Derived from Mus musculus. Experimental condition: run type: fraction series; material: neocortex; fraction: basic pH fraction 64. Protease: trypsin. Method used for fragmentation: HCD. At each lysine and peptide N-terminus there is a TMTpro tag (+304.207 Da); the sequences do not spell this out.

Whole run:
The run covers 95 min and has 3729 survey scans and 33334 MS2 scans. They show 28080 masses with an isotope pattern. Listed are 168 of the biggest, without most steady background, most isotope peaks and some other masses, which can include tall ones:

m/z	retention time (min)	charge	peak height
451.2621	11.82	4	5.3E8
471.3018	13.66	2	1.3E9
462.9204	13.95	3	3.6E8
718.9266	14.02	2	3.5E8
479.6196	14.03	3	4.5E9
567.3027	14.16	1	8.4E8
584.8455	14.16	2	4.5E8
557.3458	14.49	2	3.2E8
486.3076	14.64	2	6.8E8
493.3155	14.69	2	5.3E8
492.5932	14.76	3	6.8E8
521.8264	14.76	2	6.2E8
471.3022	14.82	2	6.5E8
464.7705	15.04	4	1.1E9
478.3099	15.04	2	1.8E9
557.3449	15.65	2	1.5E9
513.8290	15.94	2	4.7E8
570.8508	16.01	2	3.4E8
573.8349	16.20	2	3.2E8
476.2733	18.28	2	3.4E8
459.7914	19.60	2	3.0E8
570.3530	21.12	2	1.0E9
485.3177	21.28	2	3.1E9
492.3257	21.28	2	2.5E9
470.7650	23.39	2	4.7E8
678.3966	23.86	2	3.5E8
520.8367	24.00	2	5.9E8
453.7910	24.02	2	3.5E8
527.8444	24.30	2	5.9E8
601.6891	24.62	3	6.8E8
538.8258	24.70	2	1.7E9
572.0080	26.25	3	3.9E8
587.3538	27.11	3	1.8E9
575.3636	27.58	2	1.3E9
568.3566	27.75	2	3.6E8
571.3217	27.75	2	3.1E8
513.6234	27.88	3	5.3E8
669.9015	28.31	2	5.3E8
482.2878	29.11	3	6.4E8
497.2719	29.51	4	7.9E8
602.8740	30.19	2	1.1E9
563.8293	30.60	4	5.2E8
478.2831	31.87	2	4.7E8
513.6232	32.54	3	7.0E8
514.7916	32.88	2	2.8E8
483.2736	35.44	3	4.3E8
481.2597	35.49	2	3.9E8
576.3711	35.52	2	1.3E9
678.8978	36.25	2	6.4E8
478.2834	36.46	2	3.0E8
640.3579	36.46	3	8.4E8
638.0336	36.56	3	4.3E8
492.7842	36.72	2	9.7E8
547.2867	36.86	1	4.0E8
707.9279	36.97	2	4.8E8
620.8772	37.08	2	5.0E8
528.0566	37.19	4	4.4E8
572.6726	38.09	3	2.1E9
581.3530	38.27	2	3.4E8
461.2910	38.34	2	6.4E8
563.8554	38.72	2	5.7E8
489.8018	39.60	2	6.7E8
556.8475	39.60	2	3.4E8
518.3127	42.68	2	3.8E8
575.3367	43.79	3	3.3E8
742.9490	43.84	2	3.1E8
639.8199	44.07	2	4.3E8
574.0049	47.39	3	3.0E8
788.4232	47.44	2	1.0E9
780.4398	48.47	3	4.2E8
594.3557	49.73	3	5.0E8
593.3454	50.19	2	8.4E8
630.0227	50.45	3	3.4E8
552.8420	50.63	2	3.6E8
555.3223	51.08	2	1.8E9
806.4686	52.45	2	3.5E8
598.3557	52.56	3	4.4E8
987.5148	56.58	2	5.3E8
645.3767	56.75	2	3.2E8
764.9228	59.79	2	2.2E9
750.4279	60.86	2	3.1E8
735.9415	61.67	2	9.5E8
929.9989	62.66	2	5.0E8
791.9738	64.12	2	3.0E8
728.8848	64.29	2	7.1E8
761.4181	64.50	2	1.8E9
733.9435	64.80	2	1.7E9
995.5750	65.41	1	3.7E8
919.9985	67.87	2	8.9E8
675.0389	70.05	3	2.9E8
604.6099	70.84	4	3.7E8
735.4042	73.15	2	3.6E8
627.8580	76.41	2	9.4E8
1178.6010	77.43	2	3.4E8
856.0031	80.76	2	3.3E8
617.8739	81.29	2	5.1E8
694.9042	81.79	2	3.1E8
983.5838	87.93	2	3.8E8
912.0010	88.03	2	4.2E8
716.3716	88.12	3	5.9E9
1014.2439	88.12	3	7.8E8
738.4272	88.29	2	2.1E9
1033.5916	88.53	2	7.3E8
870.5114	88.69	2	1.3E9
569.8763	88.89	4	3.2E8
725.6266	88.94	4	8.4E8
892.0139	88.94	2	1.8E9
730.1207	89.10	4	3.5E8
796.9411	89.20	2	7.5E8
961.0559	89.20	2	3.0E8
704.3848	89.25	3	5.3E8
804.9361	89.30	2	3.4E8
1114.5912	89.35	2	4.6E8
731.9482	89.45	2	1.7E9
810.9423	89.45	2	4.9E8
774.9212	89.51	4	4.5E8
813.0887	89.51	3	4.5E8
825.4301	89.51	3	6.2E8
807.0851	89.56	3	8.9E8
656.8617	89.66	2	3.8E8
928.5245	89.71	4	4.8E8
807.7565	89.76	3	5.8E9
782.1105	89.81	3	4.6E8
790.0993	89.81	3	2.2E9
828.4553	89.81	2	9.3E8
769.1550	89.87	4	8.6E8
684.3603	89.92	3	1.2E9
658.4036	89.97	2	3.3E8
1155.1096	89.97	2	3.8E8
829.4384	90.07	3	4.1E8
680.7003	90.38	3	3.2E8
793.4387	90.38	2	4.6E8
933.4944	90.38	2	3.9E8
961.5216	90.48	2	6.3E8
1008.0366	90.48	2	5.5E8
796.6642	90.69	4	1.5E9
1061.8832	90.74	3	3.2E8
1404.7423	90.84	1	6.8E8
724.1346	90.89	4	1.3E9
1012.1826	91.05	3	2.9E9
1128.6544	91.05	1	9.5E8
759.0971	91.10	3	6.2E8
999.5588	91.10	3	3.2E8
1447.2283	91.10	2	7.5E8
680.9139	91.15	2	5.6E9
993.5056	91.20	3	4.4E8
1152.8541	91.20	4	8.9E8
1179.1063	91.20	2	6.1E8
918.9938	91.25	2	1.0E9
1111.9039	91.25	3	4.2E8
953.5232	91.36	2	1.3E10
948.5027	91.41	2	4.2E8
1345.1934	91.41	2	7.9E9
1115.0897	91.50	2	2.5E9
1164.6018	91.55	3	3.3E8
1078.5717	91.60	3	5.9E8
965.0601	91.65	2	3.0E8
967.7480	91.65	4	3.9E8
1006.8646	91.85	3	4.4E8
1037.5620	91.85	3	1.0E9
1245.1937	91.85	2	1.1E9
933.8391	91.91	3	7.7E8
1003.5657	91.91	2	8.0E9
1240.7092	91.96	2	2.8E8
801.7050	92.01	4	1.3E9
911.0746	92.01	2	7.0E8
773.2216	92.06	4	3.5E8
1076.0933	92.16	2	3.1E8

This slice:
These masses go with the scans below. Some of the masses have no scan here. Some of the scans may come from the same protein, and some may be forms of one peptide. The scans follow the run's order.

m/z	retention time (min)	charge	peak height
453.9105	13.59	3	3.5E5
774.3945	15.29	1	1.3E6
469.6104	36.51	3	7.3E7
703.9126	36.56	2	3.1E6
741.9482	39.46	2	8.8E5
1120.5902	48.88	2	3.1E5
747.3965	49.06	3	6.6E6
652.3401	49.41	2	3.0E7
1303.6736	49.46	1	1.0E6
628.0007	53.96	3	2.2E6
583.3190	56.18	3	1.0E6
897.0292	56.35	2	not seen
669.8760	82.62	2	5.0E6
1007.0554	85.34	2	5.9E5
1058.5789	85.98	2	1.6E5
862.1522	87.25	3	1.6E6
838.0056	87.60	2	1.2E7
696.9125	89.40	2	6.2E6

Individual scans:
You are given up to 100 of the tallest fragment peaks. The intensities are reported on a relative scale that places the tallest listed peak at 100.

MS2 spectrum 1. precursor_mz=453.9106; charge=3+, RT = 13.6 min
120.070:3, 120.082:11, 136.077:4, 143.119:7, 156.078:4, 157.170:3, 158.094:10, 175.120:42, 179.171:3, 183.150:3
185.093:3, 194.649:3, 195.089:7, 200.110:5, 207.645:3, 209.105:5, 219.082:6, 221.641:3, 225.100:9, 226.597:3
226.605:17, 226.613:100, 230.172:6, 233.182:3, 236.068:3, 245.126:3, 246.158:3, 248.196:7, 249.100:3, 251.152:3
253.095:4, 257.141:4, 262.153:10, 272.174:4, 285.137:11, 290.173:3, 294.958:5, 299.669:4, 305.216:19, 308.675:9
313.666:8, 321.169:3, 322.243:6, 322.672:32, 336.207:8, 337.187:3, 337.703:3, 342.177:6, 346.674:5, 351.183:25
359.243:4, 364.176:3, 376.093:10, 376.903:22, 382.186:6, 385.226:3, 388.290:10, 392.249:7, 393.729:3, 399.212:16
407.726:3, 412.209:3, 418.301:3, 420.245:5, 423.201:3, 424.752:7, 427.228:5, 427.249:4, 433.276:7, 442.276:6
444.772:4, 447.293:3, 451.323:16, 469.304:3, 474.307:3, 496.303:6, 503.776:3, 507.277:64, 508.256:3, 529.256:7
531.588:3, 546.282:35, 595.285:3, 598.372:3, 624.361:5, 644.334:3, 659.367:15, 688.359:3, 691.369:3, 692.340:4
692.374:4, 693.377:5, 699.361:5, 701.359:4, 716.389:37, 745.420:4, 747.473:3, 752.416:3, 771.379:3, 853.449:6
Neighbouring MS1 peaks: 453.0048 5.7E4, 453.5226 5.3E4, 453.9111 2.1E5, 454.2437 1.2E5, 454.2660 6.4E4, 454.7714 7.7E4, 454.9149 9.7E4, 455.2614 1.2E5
Peptide matches: {"SDHGIFHSR": "very high, 99%"}
Protein: F-BAR and double SH3 domains protein 1 (Fchsd1, Q6PFY1)
What each peak is: [(120.082, "Imm-F"), (158.094, "y1-17"), (175.120, "y1"), (195.089, "int. HG"), (200.110, "y3^2+"), (225.100, "int. HS"), (245.126, "y2-17"), (253.095, "int. DH"), (257.141, "int. FH-28"), (262.153, "y2"), (285.137, "int. FH"), (305.216, "intact tag"), (313.666, "b3-18^2+"), (322.672, "b3^2+"), (342.177, "b4-18^2+"), (351.183, "b4^2+"), (382.186, "y3-17"), (392.249, "b1"), (399.212, "y3"), (407.726, "b5^2+"), (423.201, "int. DHGI"), (427.228, "y7^2+"), (507.277, "b2"), (529.256, "y4-17"), (546.282, "y4"), (644.334, "b3"), (659.367, "y5"), (699.361, "y6-17"), (701.359, "b4"), (716.389, "y6"), (853.449, "y7")]

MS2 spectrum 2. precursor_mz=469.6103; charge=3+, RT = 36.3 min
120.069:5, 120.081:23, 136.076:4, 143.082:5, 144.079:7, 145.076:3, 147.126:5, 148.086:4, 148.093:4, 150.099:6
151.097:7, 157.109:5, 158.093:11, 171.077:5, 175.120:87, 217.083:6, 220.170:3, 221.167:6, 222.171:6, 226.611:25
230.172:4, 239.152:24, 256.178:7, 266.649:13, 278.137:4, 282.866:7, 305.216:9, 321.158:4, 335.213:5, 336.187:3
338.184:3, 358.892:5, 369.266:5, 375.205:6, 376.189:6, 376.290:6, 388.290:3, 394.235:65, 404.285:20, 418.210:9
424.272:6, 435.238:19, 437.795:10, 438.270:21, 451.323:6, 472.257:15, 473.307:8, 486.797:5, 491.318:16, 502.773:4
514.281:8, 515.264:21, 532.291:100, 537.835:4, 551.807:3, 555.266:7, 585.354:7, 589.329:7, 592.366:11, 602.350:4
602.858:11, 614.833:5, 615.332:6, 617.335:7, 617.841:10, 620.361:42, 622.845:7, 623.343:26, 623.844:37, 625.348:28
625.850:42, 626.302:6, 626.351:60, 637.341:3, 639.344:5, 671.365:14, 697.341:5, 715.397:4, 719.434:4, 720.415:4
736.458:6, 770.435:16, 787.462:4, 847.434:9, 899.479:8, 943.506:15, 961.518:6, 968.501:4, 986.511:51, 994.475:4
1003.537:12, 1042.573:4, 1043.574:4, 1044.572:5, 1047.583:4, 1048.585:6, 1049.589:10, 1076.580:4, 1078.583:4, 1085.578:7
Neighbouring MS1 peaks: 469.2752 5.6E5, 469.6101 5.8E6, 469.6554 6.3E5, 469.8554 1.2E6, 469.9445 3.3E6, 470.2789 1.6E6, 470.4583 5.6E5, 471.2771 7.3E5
Peptide matches: {"VSEVRPPYR": "very high, 99%"}
Protein: Purine-rich element-binding protein gamma (Purg, Q8R4E6)
What each peak is: [(136.076, "Imm-Y"), (157.109, "y1-18"), (158.093, "y1-17"), (175.120, "y1"), (217.083, "int. SE"), (256.178, "int. VR"), (266.649, "y4^2+"), (305.216, "intact tag"), (321.158, "y2-17"), (336.187, "y5-17^2+"), (338.184, "y2"), (376.290, "a1"), (394.235, "y6^2+"), (404.285, "b1"), (418.210, "y3-17"), (435.238, "y3"), (438.270, "b5^2+"), (472.257, "int. SEVR"), (473.307, "b2-18"), (486.797, "b6^2+"), (491.318, "b2"), (514.281, "y4-18"), (515.264, "y4-17"), (532.291, "y4"), (592.366, "a3"), (602.350, "b3-18"), (620.361, "b3"), (671.365, "y5-17"), (719.434, "b4"), (770.435, "y6-17"), (787.462, "y6"), (899.479, "y7-17"), (986.511, "y8-17"), (1003.537, "y8")]

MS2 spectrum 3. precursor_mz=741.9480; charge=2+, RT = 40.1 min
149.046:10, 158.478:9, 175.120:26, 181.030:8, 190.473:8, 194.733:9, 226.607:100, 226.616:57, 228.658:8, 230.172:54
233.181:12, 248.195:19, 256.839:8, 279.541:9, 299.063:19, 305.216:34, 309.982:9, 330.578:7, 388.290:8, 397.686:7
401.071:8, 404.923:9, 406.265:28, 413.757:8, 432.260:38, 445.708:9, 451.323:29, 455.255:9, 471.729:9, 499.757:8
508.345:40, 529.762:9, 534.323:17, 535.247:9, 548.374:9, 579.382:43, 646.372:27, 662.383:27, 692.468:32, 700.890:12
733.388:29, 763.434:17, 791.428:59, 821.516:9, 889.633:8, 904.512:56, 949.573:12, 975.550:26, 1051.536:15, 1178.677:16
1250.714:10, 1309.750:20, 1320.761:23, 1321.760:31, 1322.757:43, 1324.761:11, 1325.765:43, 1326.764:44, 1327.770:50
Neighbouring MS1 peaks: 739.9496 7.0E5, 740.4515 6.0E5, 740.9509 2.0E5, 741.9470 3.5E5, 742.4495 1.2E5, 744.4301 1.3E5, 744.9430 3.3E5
Peptide matches: {"TQQEIAGK": "very high, 99%"}
Protein: Uncharacterized protein C8orf76 homolog (Q9D2X8)
What each peak is: [(305.216, "intact tag"), (406.265, "b1"), (451.323, "y1"), (508.345, "y2"), (534.323, "b2"), (579.382, "y3"), (662.383, "b3"), (692.468, "y4"), (763.434, "a4"), (791.428, "b4"), (821.516, "y5"), (904.512, "b5"), (949.573, "y6"), (975.550, "b6")]

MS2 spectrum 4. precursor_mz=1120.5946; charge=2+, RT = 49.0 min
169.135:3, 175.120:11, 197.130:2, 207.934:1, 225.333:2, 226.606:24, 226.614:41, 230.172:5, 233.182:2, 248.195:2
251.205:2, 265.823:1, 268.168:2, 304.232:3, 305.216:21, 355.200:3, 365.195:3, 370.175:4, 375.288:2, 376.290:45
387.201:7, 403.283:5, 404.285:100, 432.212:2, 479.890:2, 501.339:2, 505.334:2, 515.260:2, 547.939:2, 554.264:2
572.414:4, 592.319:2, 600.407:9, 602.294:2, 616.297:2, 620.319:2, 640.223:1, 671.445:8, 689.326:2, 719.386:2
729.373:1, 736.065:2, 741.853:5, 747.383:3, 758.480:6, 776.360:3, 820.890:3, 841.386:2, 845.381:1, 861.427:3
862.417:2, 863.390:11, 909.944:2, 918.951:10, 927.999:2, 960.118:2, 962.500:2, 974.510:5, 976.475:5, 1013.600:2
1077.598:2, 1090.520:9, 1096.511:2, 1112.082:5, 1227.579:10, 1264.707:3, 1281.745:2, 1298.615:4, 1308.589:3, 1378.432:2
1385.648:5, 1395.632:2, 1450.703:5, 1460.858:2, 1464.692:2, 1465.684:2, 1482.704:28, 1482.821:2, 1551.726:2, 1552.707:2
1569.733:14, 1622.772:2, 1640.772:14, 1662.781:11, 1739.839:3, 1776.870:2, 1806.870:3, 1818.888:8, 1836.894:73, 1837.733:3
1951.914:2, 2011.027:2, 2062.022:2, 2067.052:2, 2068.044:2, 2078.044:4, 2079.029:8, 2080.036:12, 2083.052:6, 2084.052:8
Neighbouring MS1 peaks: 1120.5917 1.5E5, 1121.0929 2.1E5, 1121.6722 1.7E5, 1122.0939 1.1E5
Peptide matches: {"VPVASPSAHNISSSSGAPDR": "very high, 99%"}
Protein: Serine/threonine-protein kinase MARK2 (Mark2, Q05512)
What each peak is: [(169.135, "int. PV-28"), (175.120, "y1"), (197.130, "int. PV"), (268.168, "int. PVA"), (305.216, "intact tag"), (355.200, "int. PVAS"), (365.195, "int. HNI"), (370.175, "y3-17"), (376.290, "a1"), (387.201, "y3"), (404.285, "b1"), (501.339, "b2"), (515.260, "y5"), (572.414, "a3"), (600.407, "b3"), (602.294, "y6"), (620.319, "int. PSAHNI"), (671.445, "b4"), (689.326, "y7"), (741.853, "y15^2+"), (758.480, "b5"), (776.360, "y8"), (820.890, "y17^2+"), (845.381, "y9-18"), (863.390, "y9"), (909.944, "y19-18^2+"), (918.951, "y19^2+"), (976.475, "y10"), (1013.600, "b8"), (1090.520, "y11"), (1112.082, "precursor-17^2+"), (1227.579, "y12"), (1264.707, "b10"), (1298.615, "y13"), (1385.648, "y14"), (1464.692, "y15-18"), (1465.684, "y15-17"), (1482.704, "y15"), (1551.726, "y16-18"), (1552.707, "y16-17"), (1569.733, "y16"), (1622.772, "y17-18"), (1640.772, "y17"), (1739.839, "y18"), (1818.888, "y19-18"), (1836.894, "y19")]

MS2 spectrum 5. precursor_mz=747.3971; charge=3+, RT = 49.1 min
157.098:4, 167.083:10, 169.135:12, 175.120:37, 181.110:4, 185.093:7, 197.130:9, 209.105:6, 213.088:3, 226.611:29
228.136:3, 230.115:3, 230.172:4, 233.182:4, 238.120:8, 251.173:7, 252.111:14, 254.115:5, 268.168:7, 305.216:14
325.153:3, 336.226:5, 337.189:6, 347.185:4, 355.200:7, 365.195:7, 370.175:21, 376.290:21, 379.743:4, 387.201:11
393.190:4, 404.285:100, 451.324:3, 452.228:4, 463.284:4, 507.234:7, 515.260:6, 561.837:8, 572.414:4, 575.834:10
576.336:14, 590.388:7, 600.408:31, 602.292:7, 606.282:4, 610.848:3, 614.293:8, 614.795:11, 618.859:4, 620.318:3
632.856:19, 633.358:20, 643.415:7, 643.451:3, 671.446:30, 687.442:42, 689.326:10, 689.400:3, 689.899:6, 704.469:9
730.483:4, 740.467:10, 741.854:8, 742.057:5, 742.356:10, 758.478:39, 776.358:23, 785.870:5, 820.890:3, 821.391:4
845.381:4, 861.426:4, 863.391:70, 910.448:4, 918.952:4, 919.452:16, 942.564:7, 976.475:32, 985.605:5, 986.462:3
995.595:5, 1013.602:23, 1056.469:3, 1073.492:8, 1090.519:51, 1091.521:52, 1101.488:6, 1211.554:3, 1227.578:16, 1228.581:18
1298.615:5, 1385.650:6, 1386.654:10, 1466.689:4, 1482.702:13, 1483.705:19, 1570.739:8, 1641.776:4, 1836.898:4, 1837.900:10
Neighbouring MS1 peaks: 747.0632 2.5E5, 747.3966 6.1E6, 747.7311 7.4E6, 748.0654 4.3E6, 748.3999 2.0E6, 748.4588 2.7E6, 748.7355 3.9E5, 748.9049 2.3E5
Same neutral mass as scan 4, in a different charge state and at about the same time. Recurring here: scan 4's y12, y13, y14, y15, y15^2+, y17^2+, y19 and y19^2+.
Peptide matches: {"VPVASPSAHNISSSSGAPDR": "very high, 99%"}
Protein: Serine/threonine-protein kinase MARK2 (Mark2, Q05512)
What each peak is: [(157.098, "int. SP-28"), (167.083, "int. SP-18"), (169.135, "int. PV-28"), (175.120, "y1"), (181.110, "int. AH-28"), (185.093, "int. SP"), (197.130, "int. PV"), (209.105, "int. AH"), (213.088, "int. PD"), (228.136, "int. NI"), (252.111, "int. HN"), (268.168, "int. PVA"), (305.216, "intact tag"), (355.200, "int. PVAS"), (365.195, "int. HNI"), (370.175, "y3-17"), (376.290, "a1"), (387.201, "y3"), (393.190, "int. PSAH"), (404.285, "b1"), (452.228, "int. HNIS"), (507.234, "int. PSAHN"), (515.260, "y5"), (572.414, "a3"), (575.834, "b9^2+"), (576.336, "b9^2+ isotope"), (600.408, "b3"), (602.292, "y6"), (614.293, "y12^2+"), (614.795, "y12^2+ isotope"), (620.318, "int. PSAHNI"), (632.856, "b10^2+"), (633.358, "b10^2+ isotope"), (643.451, "a4"), (671.446, "b4"), (689.326, "y7"), (689.400, "b11^2+"), (730.483, "a5"), (740.467, "b5-18"), (741.854, "y15^2+"), (742.356, "y15^2+ isotope"), (758.478, "b5"), (776.358, "y8"), (820.890, "y17^2+"), (821.391, "y17^2+ isotope"), (845.381, "y9-18"), (861.426, "y18-18^2+"), (863.391, "y9"), (918.952, "y19^2+"), (942.564, "b7"), (976.475, "y10"), (985.605, "a8"), (995.595, "b8-18"), (1013.602, "b8"), (1073.492, "y11-17"), (1090.519, "y11"), (1091.521, "y11 isotope"), (1227.578, "y12"), (1228.581, "y12 isotope"), (1298.615, "y13"), (1385.650, "y14"), (1482.702, "y15"), (1483.705, "y15 isotope"), (1836.898, "y19")]

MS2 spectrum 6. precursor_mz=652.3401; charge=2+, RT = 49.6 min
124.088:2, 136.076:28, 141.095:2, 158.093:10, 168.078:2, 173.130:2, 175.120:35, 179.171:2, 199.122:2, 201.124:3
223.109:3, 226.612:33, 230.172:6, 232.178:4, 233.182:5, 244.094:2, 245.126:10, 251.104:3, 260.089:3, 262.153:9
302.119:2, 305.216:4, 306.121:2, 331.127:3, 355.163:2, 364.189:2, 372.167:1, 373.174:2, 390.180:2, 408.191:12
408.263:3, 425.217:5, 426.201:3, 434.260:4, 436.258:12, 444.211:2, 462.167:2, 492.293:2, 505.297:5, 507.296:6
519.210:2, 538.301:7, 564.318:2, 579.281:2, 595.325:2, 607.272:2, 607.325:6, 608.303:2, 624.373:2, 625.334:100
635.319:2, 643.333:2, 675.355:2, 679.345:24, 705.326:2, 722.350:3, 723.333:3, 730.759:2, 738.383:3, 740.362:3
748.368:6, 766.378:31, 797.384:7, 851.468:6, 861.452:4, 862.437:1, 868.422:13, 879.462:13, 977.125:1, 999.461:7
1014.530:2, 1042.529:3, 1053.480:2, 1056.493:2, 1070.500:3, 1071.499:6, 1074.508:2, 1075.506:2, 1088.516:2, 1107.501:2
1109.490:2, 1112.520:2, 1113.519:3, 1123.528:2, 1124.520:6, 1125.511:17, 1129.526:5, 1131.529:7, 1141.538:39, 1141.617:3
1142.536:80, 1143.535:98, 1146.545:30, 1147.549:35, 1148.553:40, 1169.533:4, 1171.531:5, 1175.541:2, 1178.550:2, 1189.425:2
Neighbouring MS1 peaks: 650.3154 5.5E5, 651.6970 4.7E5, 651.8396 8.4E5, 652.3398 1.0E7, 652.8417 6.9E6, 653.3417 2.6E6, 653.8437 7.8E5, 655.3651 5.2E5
Peptide matches: {"MAGDSLYSR": "very high, 99%"}
Protein: Actin-binding LIM protein 2 (Ablim2, Q8BL65)
What each peak is: [(136.076, "Imm-Y"), (158.093, "y1-17"), (175.120, "y1"), (244.094, "int. AGD"), (245.126, "y2-17"), (260.089, "int. GDS"), (262.153, "y2"), (305.216, "intact tag"), (331.127, "int. AGDS"), (364.189, "int. SLY"), (373.174, "int. GDSL"), (408.191, "y3-17"), (408.263, "a1"), (425.217, "y3"), (426.201, "y8-17^2+"), (436.258, "b1"), (507.296, "b2"), (538.301, "y4"), (564.318, "b3"), (607.325, "y5-18"), (608.303, "y5-17"), (625.334, "y5"), (643.333, "precursor-18^2+"), (679.345, "b4"), (722.350, "y6-18"), (723.333, "y6-17"), (738.383, "a5"), (740.362, "y6"), (748.368, "b5-18"), (766.378, "b5"), (797.384, "y7"), (851.468, "a6"), (861.452, "b6-18"), (868.422, "y8"), (879.462, "b6"), (1014.530, "a7"), (1042.529, "b7")]

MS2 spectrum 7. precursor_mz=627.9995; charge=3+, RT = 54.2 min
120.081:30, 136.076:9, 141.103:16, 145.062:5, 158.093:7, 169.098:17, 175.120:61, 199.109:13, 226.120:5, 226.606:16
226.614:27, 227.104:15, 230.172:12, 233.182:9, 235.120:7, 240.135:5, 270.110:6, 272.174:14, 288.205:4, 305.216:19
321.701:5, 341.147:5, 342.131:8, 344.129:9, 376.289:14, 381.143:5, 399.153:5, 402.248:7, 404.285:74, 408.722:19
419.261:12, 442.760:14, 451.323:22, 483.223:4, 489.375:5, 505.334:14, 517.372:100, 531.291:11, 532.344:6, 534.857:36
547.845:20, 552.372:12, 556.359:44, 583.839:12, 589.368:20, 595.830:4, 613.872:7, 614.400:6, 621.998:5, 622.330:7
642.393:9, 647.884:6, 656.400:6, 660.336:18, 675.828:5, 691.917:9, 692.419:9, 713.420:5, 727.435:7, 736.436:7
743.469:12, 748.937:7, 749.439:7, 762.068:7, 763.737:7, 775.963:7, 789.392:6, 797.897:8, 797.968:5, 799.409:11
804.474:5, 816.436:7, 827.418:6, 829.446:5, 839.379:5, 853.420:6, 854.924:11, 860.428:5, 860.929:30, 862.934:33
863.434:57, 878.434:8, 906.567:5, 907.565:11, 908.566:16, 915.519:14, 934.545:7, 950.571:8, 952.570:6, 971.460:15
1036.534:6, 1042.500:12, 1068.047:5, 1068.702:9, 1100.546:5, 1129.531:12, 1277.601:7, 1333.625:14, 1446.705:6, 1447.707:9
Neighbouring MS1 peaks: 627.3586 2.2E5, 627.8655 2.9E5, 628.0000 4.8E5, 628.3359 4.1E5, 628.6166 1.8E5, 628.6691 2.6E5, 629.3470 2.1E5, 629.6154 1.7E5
Peptide matches: {"NLGFSAGDREENIR": "very high, 99%"}
Protein: Bifunctional 3'-phosphoadenosine 5'-phosphosulfate synthase 2 (Papss2, O88428)
What each peak is: [(120.081, "Imm-F"), (158.093, "y1-17"), (175.120, "y1"), (288.205, "y2"), (305.216, "intact tag"), (402.248, "y3"), (408.722, "y6^2+"), (419.261, "b1"), (531.291, "y4"), (532.344, "b2"), (589.368, "b3"), (621.998, "precursor-18^3+"), (622.330, "precursor-17^3+"), (660.336, "y5"), (675.828, "y12^2+"), (736.436, "b4"), (797.897, "b12^2+"), (799.409, "y6-17"), (816.436, "y6"), (971.460, "y8-17"), (1042.500, "y9-17"), (1129.531, "y10-17"), (1333.625, "y12-17"), (1446.705, "y13-17"), (1447.707, "y13-17 isotope")]

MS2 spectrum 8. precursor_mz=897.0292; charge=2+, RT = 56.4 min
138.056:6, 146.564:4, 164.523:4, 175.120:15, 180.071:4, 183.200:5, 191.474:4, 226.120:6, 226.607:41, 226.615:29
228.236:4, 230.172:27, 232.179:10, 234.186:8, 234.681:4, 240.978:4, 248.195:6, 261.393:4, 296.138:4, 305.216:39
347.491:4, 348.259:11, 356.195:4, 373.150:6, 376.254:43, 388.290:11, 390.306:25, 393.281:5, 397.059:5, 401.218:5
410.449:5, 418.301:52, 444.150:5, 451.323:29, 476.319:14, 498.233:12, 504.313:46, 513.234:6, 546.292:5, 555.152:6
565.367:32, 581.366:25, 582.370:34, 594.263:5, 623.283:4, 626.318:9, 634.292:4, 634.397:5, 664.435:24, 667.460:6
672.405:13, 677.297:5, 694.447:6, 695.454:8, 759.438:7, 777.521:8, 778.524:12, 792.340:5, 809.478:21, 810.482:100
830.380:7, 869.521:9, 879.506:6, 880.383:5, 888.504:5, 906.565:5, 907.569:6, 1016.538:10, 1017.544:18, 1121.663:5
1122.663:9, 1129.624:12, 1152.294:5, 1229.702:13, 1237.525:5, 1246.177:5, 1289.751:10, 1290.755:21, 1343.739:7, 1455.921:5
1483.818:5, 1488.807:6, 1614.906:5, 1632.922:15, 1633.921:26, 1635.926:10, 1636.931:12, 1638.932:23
Peptide matches: {"AQPASQEIVNK": "very high, 99%"}
Protein: Zinc finger protein 654 (Znf654, Q9DAU9)
What each peak is: [(305.216, "intact tag"), (348.259, "a1"), (376.254, "b1"), (451.323, "y1"), (476.319, "a2"), (504.313, "b2"), (513.234, "int. PASQE"), (565.367, "y2"), (626.318, "int. PASQEI"), (664.435, "y3"), (672.405, "b4"), (759.438, "b5"), (777.521, "y4"), (906.565, "y5"), (907.569, "y5 isotope"), (1016.538, "b7"), (1121.663, "y7"), (1129.624, "b8"), (1289.751, "y9")]

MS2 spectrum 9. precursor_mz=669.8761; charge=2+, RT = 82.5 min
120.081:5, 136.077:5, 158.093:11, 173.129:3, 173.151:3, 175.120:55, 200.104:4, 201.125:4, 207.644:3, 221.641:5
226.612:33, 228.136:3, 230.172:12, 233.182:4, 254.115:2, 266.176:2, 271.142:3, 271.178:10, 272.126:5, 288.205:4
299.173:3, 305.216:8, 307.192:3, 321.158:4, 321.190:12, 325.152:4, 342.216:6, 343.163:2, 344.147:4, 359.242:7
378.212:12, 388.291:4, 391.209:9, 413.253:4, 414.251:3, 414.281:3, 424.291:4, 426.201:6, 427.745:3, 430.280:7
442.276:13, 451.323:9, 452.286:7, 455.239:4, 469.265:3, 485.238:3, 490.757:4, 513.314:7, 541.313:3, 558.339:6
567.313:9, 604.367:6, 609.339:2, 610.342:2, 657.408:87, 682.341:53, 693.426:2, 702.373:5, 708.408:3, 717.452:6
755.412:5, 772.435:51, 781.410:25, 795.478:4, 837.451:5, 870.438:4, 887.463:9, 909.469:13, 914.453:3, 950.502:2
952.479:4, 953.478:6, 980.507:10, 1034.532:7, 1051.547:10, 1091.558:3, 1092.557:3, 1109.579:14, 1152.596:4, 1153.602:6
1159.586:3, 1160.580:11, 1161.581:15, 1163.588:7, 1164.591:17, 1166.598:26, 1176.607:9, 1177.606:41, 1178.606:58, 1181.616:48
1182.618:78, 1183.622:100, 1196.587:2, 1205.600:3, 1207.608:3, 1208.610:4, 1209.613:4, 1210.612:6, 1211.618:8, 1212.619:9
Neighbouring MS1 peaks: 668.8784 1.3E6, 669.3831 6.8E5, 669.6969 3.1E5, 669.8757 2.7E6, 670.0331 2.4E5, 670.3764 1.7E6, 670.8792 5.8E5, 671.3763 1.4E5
Peptide matches: {"FDDVQAAIR": "very high, 99%"}
Protein: Plexin-D1 (Plxnd1, Q3UH93)
What each peak is: [(120.081, "Imm-F"), (158.093, "y1-17"), (175.120, "y1"), (271.142, "int. QAA"), (271.178, "y2-17"), (288.205, "y2"), (299.173, "int. VQA"), (305.216, "intact tag"), (342.216, "y3-17"), (343.163, "int. DVQ"), (359.242, "y3"), (378.212, "y7-17^2+"), (413.253, "y4-17"), (424.291, "a1"), (430.280, "y4"), (452.286, "b1"), (541.313, "y5-17"), (558.339, "y5"), (567.313, "b2"), (657.408, "y6"), (682.341, "b3"), (755.412, "y7-17"), (772.435, "y7"), (781.410, "b4"), (870.438, "y8-17"), (887.463, "y8"), (909.469, "b5"), (980.507, "b6"), (1051.547, "b7")]

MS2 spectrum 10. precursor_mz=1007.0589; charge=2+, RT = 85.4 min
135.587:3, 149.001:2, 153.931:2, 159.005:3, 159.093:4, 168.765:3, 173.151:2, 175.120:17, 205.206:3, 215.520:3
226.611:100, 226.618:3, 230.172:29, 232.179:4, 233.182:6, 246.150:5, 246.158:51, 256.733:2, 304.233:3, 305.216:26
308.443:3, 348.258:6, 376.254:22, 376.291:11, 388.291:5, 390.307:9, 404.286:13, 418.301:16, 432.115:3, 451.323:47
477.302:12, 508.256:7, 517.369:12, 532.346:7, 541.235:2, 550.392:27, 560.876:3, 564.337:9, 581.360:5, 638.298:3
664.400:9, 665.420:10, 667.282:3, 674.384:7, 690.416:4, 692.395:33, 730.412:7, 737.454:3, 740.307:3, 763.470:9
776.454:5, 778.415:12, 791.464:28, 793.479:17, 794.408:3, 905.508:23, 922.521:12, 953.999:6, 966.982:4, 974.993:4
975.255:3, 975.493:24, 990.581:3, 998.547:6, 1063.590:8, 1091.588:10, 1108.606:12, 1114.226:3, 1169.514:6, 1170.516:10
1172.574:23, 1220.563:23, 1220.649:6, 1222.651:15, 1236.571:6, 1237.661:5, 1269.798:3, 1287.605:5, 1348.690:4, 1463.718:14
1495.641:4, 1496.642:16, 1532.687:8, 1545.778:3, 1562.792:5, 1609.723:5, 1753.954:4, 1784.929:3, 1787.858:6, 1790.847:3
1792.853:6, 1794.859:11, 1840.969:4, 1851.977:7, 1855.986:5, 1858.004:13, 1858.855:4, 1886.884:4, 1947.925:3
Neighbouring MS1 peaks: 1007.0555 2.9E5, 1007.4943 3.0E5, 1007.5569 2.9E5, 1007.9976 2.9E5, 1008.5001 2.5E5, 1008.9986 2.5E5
Peptide matches: {"ATSQVNWEQDVK": "very high, 99%"}
Protein: F-BAR and double SH3 domains protein 1 (Fchsd1, Q6PFY1)
What each peak is: [(159.093, "Imm-W"), (305.216, "intact tag"), (348.258, "a1"), (376.254, "b1"), (451.323, "y1"), (477.302, "b2"), (550.392, "y2"), (564.337, "b3"), (664.400, "a4"), (665.420, "y3"), (674.384, "b4-18"), (692.395, "b4"), (763.470, "a5"), (776.454, "y4-17"), (791.464, "b5"), (793.479, "y4"), (905.508, "b6"), (922.521, "y5"), (998.547, "precursor-17^2+"), (1063.590, "a7"), (1091.588, "b7"), (1108.606, "y6"), (1222.651, "y7"), (1348.690, "b9"), (1463.718, "b10"), (1562.792, "b11")]

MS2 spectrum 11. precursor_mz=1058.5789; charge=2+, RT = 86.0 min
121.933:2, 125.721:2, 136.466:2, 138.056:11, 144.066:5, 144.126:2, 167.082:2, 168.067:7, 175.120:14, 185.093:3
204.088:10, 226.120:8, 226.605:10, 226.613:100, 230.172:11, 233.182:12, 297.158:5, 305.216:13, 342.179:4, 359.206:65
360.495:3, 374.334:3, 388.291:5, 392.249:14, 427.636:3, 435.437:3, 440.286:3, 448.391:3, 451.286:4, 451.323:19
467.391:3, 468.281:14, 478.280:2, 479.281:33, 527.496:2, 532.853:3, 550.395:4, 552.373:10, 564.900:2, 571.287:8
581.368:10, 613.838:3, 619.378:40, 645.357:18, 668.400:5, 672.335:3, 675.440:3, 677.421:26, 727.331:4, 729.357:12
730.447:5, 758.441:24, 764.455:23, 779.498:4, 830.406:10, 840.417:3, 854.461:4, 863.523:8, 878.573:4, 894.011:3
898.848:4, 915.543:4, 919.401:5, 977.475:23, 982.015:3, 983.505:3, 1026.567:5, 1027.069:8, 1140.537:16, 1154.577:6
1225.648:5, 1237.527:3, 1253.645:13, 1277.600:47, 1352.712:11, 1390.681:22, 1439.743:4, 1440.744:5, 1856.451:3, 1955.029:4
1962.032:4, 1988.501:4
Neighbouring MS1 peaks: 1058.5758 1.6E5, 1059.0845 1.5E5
Peptide matches: {"YLSGEENGVVSPEK": "very high, 99%"}
Protein: 1-phosphatidylinositol 4,5-bisphosphate phosphodiesterase beta-1 (Plcb1, Q9Z1B3)
What each peak is: [(305.216, "intact tag"), (440.286, "a1"), (451.323, "y1"), (468.281, "b1"), (581.368, "b2"), (668.400, "b3"), (677.421, "y3"), (764.455, "y4"), (854.461, "b5"), (863.523, "y5"), (983.505, "b6"), (1154.577, "b8"), (1225.648, "a9"), (1253.645, "b9"), (1352.712, "b10"), (1439.743, "b11"), (1440.744, "b11 isotope")]

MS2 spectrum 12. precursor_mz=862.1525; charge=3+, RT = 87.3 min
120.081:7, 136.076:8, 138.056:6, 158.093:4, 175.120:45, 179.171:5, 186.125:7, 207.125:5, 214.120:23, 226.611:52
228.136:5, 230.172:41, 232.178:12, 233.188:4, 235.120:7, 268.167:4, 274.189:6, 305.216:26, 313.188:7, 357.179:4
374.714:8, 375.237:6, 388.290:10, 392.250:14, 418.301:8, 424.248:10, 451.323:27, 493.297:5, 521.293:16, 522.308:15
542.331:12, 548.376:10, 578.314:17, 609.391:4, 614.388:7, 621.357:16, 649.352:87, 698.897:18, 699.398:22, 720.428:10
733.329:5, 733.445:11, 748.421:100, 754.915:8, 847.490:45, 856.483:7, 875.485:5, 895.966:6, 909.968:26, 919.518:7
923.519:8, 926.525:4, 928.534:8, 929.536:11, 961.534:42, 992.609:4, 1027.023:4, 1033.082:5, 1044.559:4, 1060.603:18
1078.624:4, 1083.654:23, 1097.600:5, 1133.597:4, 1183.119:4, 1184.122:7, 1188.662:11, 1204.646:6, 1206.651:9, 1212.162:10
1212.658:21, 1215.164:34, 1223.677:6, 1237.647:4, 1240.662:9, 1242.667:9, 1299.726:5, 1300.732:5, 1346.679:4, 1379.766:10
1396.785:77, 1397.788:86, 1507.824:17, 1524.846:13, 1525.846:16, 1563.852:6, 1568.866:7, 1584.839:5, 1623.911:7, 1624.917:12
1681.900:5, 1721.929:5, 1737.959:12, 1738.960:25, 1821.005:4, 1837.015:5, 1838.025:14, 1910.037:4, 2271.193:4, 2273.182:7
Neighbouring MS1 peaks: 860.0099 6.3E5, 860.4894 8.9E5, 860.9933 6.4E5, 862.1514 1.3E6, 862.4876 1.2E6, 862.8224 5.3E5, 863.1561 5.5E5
Peptide matches: {"SEGAVVNVQPTDKEFTVR": "very high, 99%"}
Protein: Immunoglobulin superfamily member 3 (Igsf3, Q6ZQA6)
What each peak is: [(120.081, "Imm-F"), (158.093, "y1-17"), (175.120, "y1"), (186.125, "int. VN-28"), (214.120, "int. VN"), (228.136, "int. VQ"), (274.189, "y2"), (305.216, "intact tag"), (313.188, "int. VVN"), (357.179, "int. EGAV"), (375.237, "y3"), (392.250, "b1"), (493.297, "a2"), (521.293, "b2"), (522.308, "y4"), (542.331, "y6^2+"), (578.314, "b3"), (621.357, "a4"), (649.352, "b4"), (698.897, "y9^2+"), (699.398, "y9^2+ isotope"), (720.428, "a5"), (748.421, "b5"), (847.490, "b6"), (856.483, "precursor-17^3+"), (875.485, "int. PTDKE"), (961.534, "b7"), (1060.603, "b8"), (1083.654, "y6"), (1188.662, "b9"), (1299.726, "y8"), (1300.732, "y8 isotope"), (1379.766, "y9-17"), (1396.785, "y9"), (1397.788, "y9 isotope"), (1507.824, "y10-17"), (1524.846, "y10"), (1525.846, "y10 isotope"), (1623.911, "y11"), (1624.917, "y11 isotope"), (1737.959, "y12"), (1837.015, "y13")]

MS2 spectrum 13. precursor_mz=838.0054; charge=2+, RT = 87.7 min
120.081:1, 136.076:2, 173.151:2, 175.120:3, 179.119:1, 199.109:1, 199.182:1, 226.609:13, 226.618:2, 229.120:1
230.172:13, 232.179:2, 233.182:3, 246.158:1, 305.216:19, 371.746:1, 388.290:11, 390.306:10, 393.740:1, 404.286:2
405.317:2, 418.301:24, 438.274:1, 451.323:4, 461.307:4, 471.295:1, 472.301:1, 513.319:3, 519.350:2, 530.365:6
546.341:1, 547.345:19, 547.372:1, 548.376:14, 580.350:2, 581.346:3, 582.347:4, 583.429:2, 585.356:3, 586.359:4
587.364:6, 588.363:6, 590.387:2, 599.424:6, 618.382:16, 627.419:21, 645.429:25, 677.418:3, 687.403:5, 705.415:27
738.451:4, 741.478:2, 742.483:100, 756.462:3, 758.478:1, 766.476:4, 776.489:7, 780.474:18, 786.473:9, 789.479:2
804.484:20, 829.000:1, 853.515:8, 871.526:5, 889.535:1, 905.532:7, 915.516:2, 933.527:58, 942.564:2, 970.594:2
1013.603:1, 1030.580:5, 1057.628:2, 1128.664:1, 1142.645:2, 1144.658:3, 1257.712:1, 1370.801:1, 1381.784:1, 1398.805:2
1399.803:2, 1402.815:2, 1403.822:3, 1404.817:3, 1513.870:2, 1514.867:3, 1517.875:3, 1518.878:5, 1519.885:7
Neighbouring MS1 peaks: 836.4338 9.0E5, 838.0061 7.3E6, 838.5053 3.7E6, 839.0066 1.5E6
Peptide matches: {"IEASVEPPKP": "very high, 99%"}
Protein: Opioid growth factor receptor (Ogfr, Q99PG2)
What each peak is: [(229.120, "int. VE"), (305.216, "intact tag"), (390.306, "a1"), (418.301, "b1"), (519.350, "a2"), (530.365, "y2-18"), (547.345, "b2"), (548.376, "y2"), (590.387, "a3"), (618.382, "b3"), (627.419, "y3-18"), (645.429, "y3"), (677.418, "a4"), (687.403, "b4-18"), (705.415, "b4"), (742.483, "y4"), (756.462, "int. EPPK"), (776.489, "a5"), (780.474, "b9^2+"), (786.473, "b5-18"), (804.484, "b5"), (829.000, "precursor-18^2+"), (853.515, "y5-18"), (871.526, "y5"), (905.532, "a6"), (915.516, "b6-18"), (933.527, "b6"), (970.594, "y6"), (1030.580, "b7"), (1057.628, "y7"), (1128.664, "y8"), (1257.712, "y9")]

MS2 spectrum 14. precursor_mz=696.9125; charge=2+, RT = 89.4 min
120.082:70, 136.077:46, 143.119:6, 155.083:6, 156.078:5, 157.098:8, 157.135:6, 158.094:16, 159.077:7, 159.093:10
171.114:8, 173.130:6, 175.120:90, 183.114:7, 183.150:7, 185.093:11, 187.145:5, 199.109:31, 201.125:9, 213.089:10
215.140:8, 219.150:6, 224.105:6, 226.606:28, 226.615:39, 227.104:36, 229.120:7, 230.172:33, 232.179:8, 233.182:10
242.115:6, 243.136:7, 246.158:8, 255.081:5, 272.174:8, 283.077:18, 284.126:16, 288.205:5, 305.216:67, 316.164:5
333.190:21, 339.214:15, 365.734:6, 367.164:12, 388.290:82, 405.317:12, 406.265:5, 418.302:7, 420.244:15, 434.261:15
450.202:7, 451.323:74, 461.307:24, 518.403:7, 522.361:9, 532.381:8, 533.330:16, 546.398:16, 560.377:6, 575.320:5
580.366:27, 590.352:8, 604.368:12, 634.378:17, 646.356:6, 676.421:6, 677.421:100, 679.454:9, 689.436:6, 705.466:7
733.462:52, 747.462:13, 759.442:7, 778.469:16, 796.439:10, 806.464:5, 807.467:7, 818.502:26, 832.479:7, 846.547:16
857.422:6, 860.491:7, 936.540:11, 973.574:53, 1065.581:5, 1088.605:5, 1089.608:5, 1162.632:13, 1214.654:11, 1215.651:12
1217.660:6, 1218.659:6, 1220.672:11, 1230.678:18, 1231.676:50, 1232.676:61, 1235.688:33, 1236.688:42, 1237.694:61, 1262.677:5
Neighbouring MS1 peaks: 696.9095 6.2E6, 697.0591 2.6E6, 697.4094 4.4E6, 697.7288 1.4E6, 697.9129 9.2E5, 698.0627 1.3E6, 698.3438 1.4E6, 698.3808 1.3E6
Peptide matches: {"DLTIAIESAR": "very high, 99%"}
Protein: Chloride channel protein (Clcn3, Q6PGA5)
What each peak is: [(158.094, "y1-17"), (175.120, "y1"), (246.158, "y2"), (305.216, "intact tag"), (316.164, "y3-17"), (333.190, "y3"), (420.244, "b1"), (533.330, "b2"), (575.320, "y5"), (634.378, "b3"), (646.356, "y6"), (747.462, "b4"), (759.442, "y7"), (818.502, "b5"), (860.491, "y8"), (973.574, "y9")]

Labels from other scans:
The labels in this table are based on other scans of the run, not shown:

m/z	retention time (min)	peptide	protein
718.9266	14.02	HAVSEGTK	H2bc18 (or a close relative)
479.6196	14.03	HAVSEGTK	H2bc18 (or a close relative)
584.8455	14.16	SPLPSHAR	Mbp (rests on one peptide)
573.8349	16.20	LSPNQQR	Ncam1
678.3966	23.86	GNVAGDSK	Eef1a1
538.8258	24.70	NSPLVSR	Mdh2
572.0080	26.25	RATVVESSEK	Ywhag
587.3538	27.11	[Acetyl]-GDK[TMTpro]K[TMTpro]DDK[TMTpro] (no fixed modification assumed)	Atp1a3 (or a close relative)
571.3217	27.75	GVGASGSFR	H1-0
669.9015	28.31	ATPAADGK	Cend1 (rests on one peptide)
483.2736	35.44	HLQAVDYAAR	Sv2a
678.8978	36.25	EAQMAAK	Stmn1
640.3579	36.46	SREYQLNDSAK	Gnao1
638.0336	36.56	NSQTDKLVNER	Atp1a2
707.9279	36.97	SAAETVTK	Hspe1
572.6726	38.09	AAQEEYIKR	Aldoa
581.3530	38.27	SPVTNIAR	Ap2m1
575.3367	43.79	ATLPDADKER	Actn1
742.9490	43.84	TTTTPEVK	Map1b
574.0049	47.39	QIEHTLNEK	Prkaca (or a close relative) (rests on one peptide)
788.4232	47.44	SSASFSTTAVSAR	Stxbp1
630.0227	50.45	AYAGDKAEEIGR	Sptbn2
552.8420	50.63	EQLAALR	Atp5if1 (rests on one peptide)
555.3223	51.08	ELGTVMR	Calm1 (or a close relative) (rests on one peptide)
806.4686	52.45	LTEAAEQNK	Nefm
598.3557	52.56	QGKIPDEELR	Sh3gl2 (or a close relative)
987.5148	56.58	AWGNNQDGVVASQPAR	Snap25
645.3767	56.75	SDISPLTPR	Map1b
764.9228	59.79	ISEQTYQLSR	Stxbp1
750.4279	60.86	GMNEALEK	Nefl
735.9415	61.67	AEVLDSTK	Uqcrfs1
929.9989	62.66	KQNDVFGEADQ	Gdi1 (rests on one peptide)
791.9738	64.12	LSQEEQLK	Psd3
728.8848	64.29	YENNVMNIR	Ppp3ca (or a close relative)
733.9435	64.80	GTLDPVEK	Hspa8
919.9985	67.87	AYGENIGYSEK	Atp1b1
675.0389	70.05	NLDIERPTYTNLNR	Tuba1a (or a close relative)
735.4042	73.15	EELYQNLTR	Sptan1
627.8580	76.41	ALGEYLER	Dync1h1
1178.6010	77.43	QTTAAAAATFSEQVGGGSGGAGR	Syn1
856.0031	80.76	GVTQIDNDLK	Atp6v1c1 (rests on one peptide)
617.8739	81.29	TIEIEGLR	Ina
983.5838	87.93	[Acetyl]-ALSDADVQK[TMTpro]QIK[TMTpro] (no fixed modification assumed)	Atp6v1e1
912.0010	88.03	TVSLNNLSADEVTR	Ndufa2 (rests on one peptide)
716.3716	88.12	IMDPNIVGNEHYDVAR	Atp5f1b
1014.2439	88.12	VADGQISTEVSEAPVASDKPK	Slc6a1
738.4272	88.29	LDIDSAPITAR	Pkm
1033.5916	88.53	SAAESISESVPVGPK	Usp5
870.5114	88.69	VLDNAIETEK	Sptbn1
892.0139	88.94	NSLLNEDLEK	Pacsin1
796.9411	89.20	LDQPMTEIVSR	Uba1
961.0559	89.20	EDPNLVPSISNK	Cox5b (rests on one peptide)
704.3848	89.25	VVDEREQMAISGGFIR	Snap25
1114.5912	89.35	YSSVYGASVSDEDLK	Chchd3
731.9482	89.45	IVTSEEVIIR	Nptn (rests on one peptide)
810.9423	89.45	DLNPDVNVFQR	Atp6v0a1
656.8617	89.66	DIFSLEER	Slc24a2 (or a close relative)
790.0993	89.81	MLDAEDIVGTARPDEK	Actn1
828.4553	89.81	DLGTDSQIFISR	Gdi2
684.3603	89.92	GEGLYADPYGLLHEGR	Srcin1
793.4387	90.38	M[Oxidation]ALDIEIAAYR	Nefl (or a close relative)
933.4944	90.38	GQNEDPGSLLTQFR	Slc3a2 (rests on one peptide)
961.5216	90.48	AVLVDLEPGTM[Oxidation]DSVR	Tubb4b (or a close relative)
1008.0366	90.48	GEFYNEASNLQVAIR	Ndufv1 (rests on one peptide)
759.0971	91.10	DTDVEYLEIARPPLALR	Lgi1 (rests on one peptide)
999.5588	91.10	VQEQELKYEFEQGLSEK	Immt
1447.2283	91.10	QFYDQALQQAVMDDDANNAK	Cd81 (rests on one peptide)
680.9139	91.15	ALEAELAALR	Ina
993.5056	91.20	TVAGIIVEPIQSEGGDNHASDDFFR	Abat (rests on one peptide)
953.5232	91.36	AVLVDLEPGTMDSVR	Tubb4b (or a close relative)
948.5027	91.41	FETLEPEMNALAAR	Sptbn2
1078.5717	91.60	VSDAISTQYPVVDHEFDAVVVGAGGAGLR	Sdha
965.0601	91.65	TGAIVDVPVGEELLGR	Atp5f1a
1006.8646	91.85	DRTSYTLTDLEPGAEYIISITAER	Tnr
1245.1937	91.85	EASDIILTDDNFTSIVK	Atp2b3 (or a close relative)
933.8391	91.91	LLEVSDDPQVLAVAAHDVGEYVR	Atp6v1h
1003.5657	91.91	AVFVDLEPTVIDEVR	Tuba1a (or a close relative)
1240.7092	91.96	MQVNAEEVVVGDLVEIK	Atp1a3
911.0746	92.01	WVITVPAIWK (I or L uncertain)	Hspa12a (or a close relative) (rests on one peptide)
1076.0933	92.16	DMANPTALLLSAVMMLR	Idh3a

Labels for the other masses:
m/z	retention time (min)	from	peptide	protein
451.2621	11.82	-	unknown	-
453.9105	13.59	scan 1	SDHGIFHSR	Fchsd1
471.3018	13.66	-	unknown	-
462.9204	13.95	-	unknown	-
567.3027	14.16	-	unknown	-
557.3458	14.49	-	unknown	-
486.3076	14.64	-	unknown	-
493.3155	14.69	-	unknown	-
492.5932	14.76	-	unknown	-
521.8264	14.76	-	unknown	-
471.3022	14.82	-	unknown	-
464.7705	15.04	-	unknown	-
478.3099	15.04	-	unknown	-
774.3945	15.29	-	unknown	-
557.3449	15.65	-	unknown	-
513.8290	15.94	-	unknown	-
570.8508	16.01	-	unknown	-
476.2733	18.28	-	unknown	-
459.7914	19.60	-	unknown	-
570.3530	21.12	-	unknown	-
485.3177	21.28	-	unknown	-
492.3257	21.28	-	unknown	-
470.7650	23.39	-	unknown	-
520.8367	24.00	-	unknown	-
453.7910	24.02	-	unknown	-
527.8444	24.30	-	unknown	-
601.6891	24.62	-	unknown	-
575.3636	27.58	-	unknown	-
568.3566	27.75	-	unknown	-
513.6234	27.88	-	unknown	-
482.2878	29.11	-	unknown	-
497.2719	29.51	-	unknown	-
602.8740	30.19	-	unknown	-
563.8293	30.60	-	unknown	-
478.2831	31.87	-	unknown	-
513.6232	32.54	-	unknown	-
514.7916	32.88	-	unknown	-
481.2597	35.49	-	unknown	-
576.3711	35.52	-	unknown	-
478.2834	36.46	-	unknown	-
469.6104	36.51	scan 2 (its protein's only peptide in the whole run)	VSEVRPPYR	Purg (rests on one peptide)
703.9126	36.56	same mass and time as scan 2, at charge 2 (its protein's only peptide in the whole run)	VSEVRPPYR	Purg (rests on one peptide)
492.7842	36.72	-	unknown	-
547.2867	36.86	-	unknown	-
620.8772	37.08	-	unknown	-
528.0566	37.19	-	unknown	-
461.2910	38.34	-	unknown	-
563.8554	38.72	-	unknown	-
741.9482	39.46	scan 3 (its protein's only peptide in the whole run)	TQQEIAGK	Uncharacterized protein C8orf76 homolog (Q9D2X8) (rests on one peptide)
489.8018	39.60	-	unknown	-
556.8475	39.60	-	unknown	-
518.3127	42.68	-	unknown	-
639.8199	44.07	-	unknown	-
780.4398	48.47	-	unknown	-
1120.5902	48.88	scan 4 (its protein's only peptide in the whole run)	VPVASPSAHNISSSSGAPDR	Mark2 (rests on one peptide)
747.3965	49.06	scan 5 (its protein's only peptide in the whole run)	VPVASPSAHNISSSSGAPDR	Mark2 (rests on one peptide)
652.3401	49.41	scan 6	MAGDSLYSR	Ablim2
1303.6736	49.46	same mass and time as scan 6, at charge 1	MAGDSLYSR	Ablim2
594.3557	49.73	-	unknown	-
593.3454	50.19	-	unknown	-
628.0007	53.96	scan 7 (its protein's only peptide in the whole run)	NLGFSAGDREENIR	Papss2 (rests on one peptide)
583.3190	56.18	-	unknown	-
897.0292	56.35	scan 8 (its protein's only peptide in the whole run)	AQPASQEIVNK	Znf654 (rests on one peptide)
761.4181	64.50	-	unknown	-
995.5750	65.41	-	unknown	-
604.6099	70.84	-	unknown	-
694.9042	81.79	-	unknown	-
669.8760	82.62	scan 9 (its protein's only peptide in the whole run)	FDDVQAAIR	Plxnd1 (rests on one peptide)
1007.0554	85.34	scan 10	ATSQVNWEQDVK	Fchsd1
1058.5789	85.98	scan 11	YLSGEENGVVSPEK	Plcb1
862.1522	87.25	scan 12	SEGAVVNVQPTDKEFTVR	Igsf3
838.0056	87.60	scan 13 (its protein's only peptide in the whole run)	IEASVEPPKP	Ogfr (rests on one peptide)
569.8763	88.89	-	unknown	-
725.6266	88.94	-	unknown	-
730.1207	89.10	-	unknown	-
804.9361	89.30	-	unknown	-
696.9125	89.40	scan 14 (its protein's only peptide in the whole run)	DLTIAIESAR	Clcn3 (rests on one peptide)
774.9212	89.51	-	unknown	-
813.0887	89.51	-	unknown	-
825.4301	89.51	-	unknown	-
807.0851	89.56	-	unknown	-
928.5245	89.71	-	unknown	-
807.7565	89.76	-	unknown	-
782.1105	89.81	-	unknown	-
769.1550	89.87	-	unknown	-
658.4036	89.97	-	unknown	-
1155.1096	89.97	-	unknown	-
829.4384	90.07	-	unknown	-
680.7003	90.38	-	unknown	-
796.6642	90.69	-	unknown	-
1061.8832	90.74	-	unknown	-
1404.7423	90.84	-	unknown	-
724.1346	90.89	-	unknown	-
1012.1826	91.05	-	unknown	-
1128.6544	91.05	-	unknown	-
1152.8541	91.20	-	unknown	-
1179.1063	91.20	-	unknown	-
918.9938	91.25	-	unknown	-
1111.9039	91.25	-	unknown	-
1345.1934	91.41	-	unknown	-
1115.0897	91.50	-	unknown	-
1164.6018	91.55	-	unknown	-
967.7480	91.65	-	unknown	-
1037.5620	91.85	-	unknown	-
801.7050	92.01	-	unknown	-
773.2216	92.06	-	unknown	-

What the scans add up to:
- Scans 1 and 10: 2 peptides of F-BAR and double SH3 domains protein 1 (Fchsd1, Q6PFY1). These scans cover residues 173-181 and 271-282 of its 688 residues.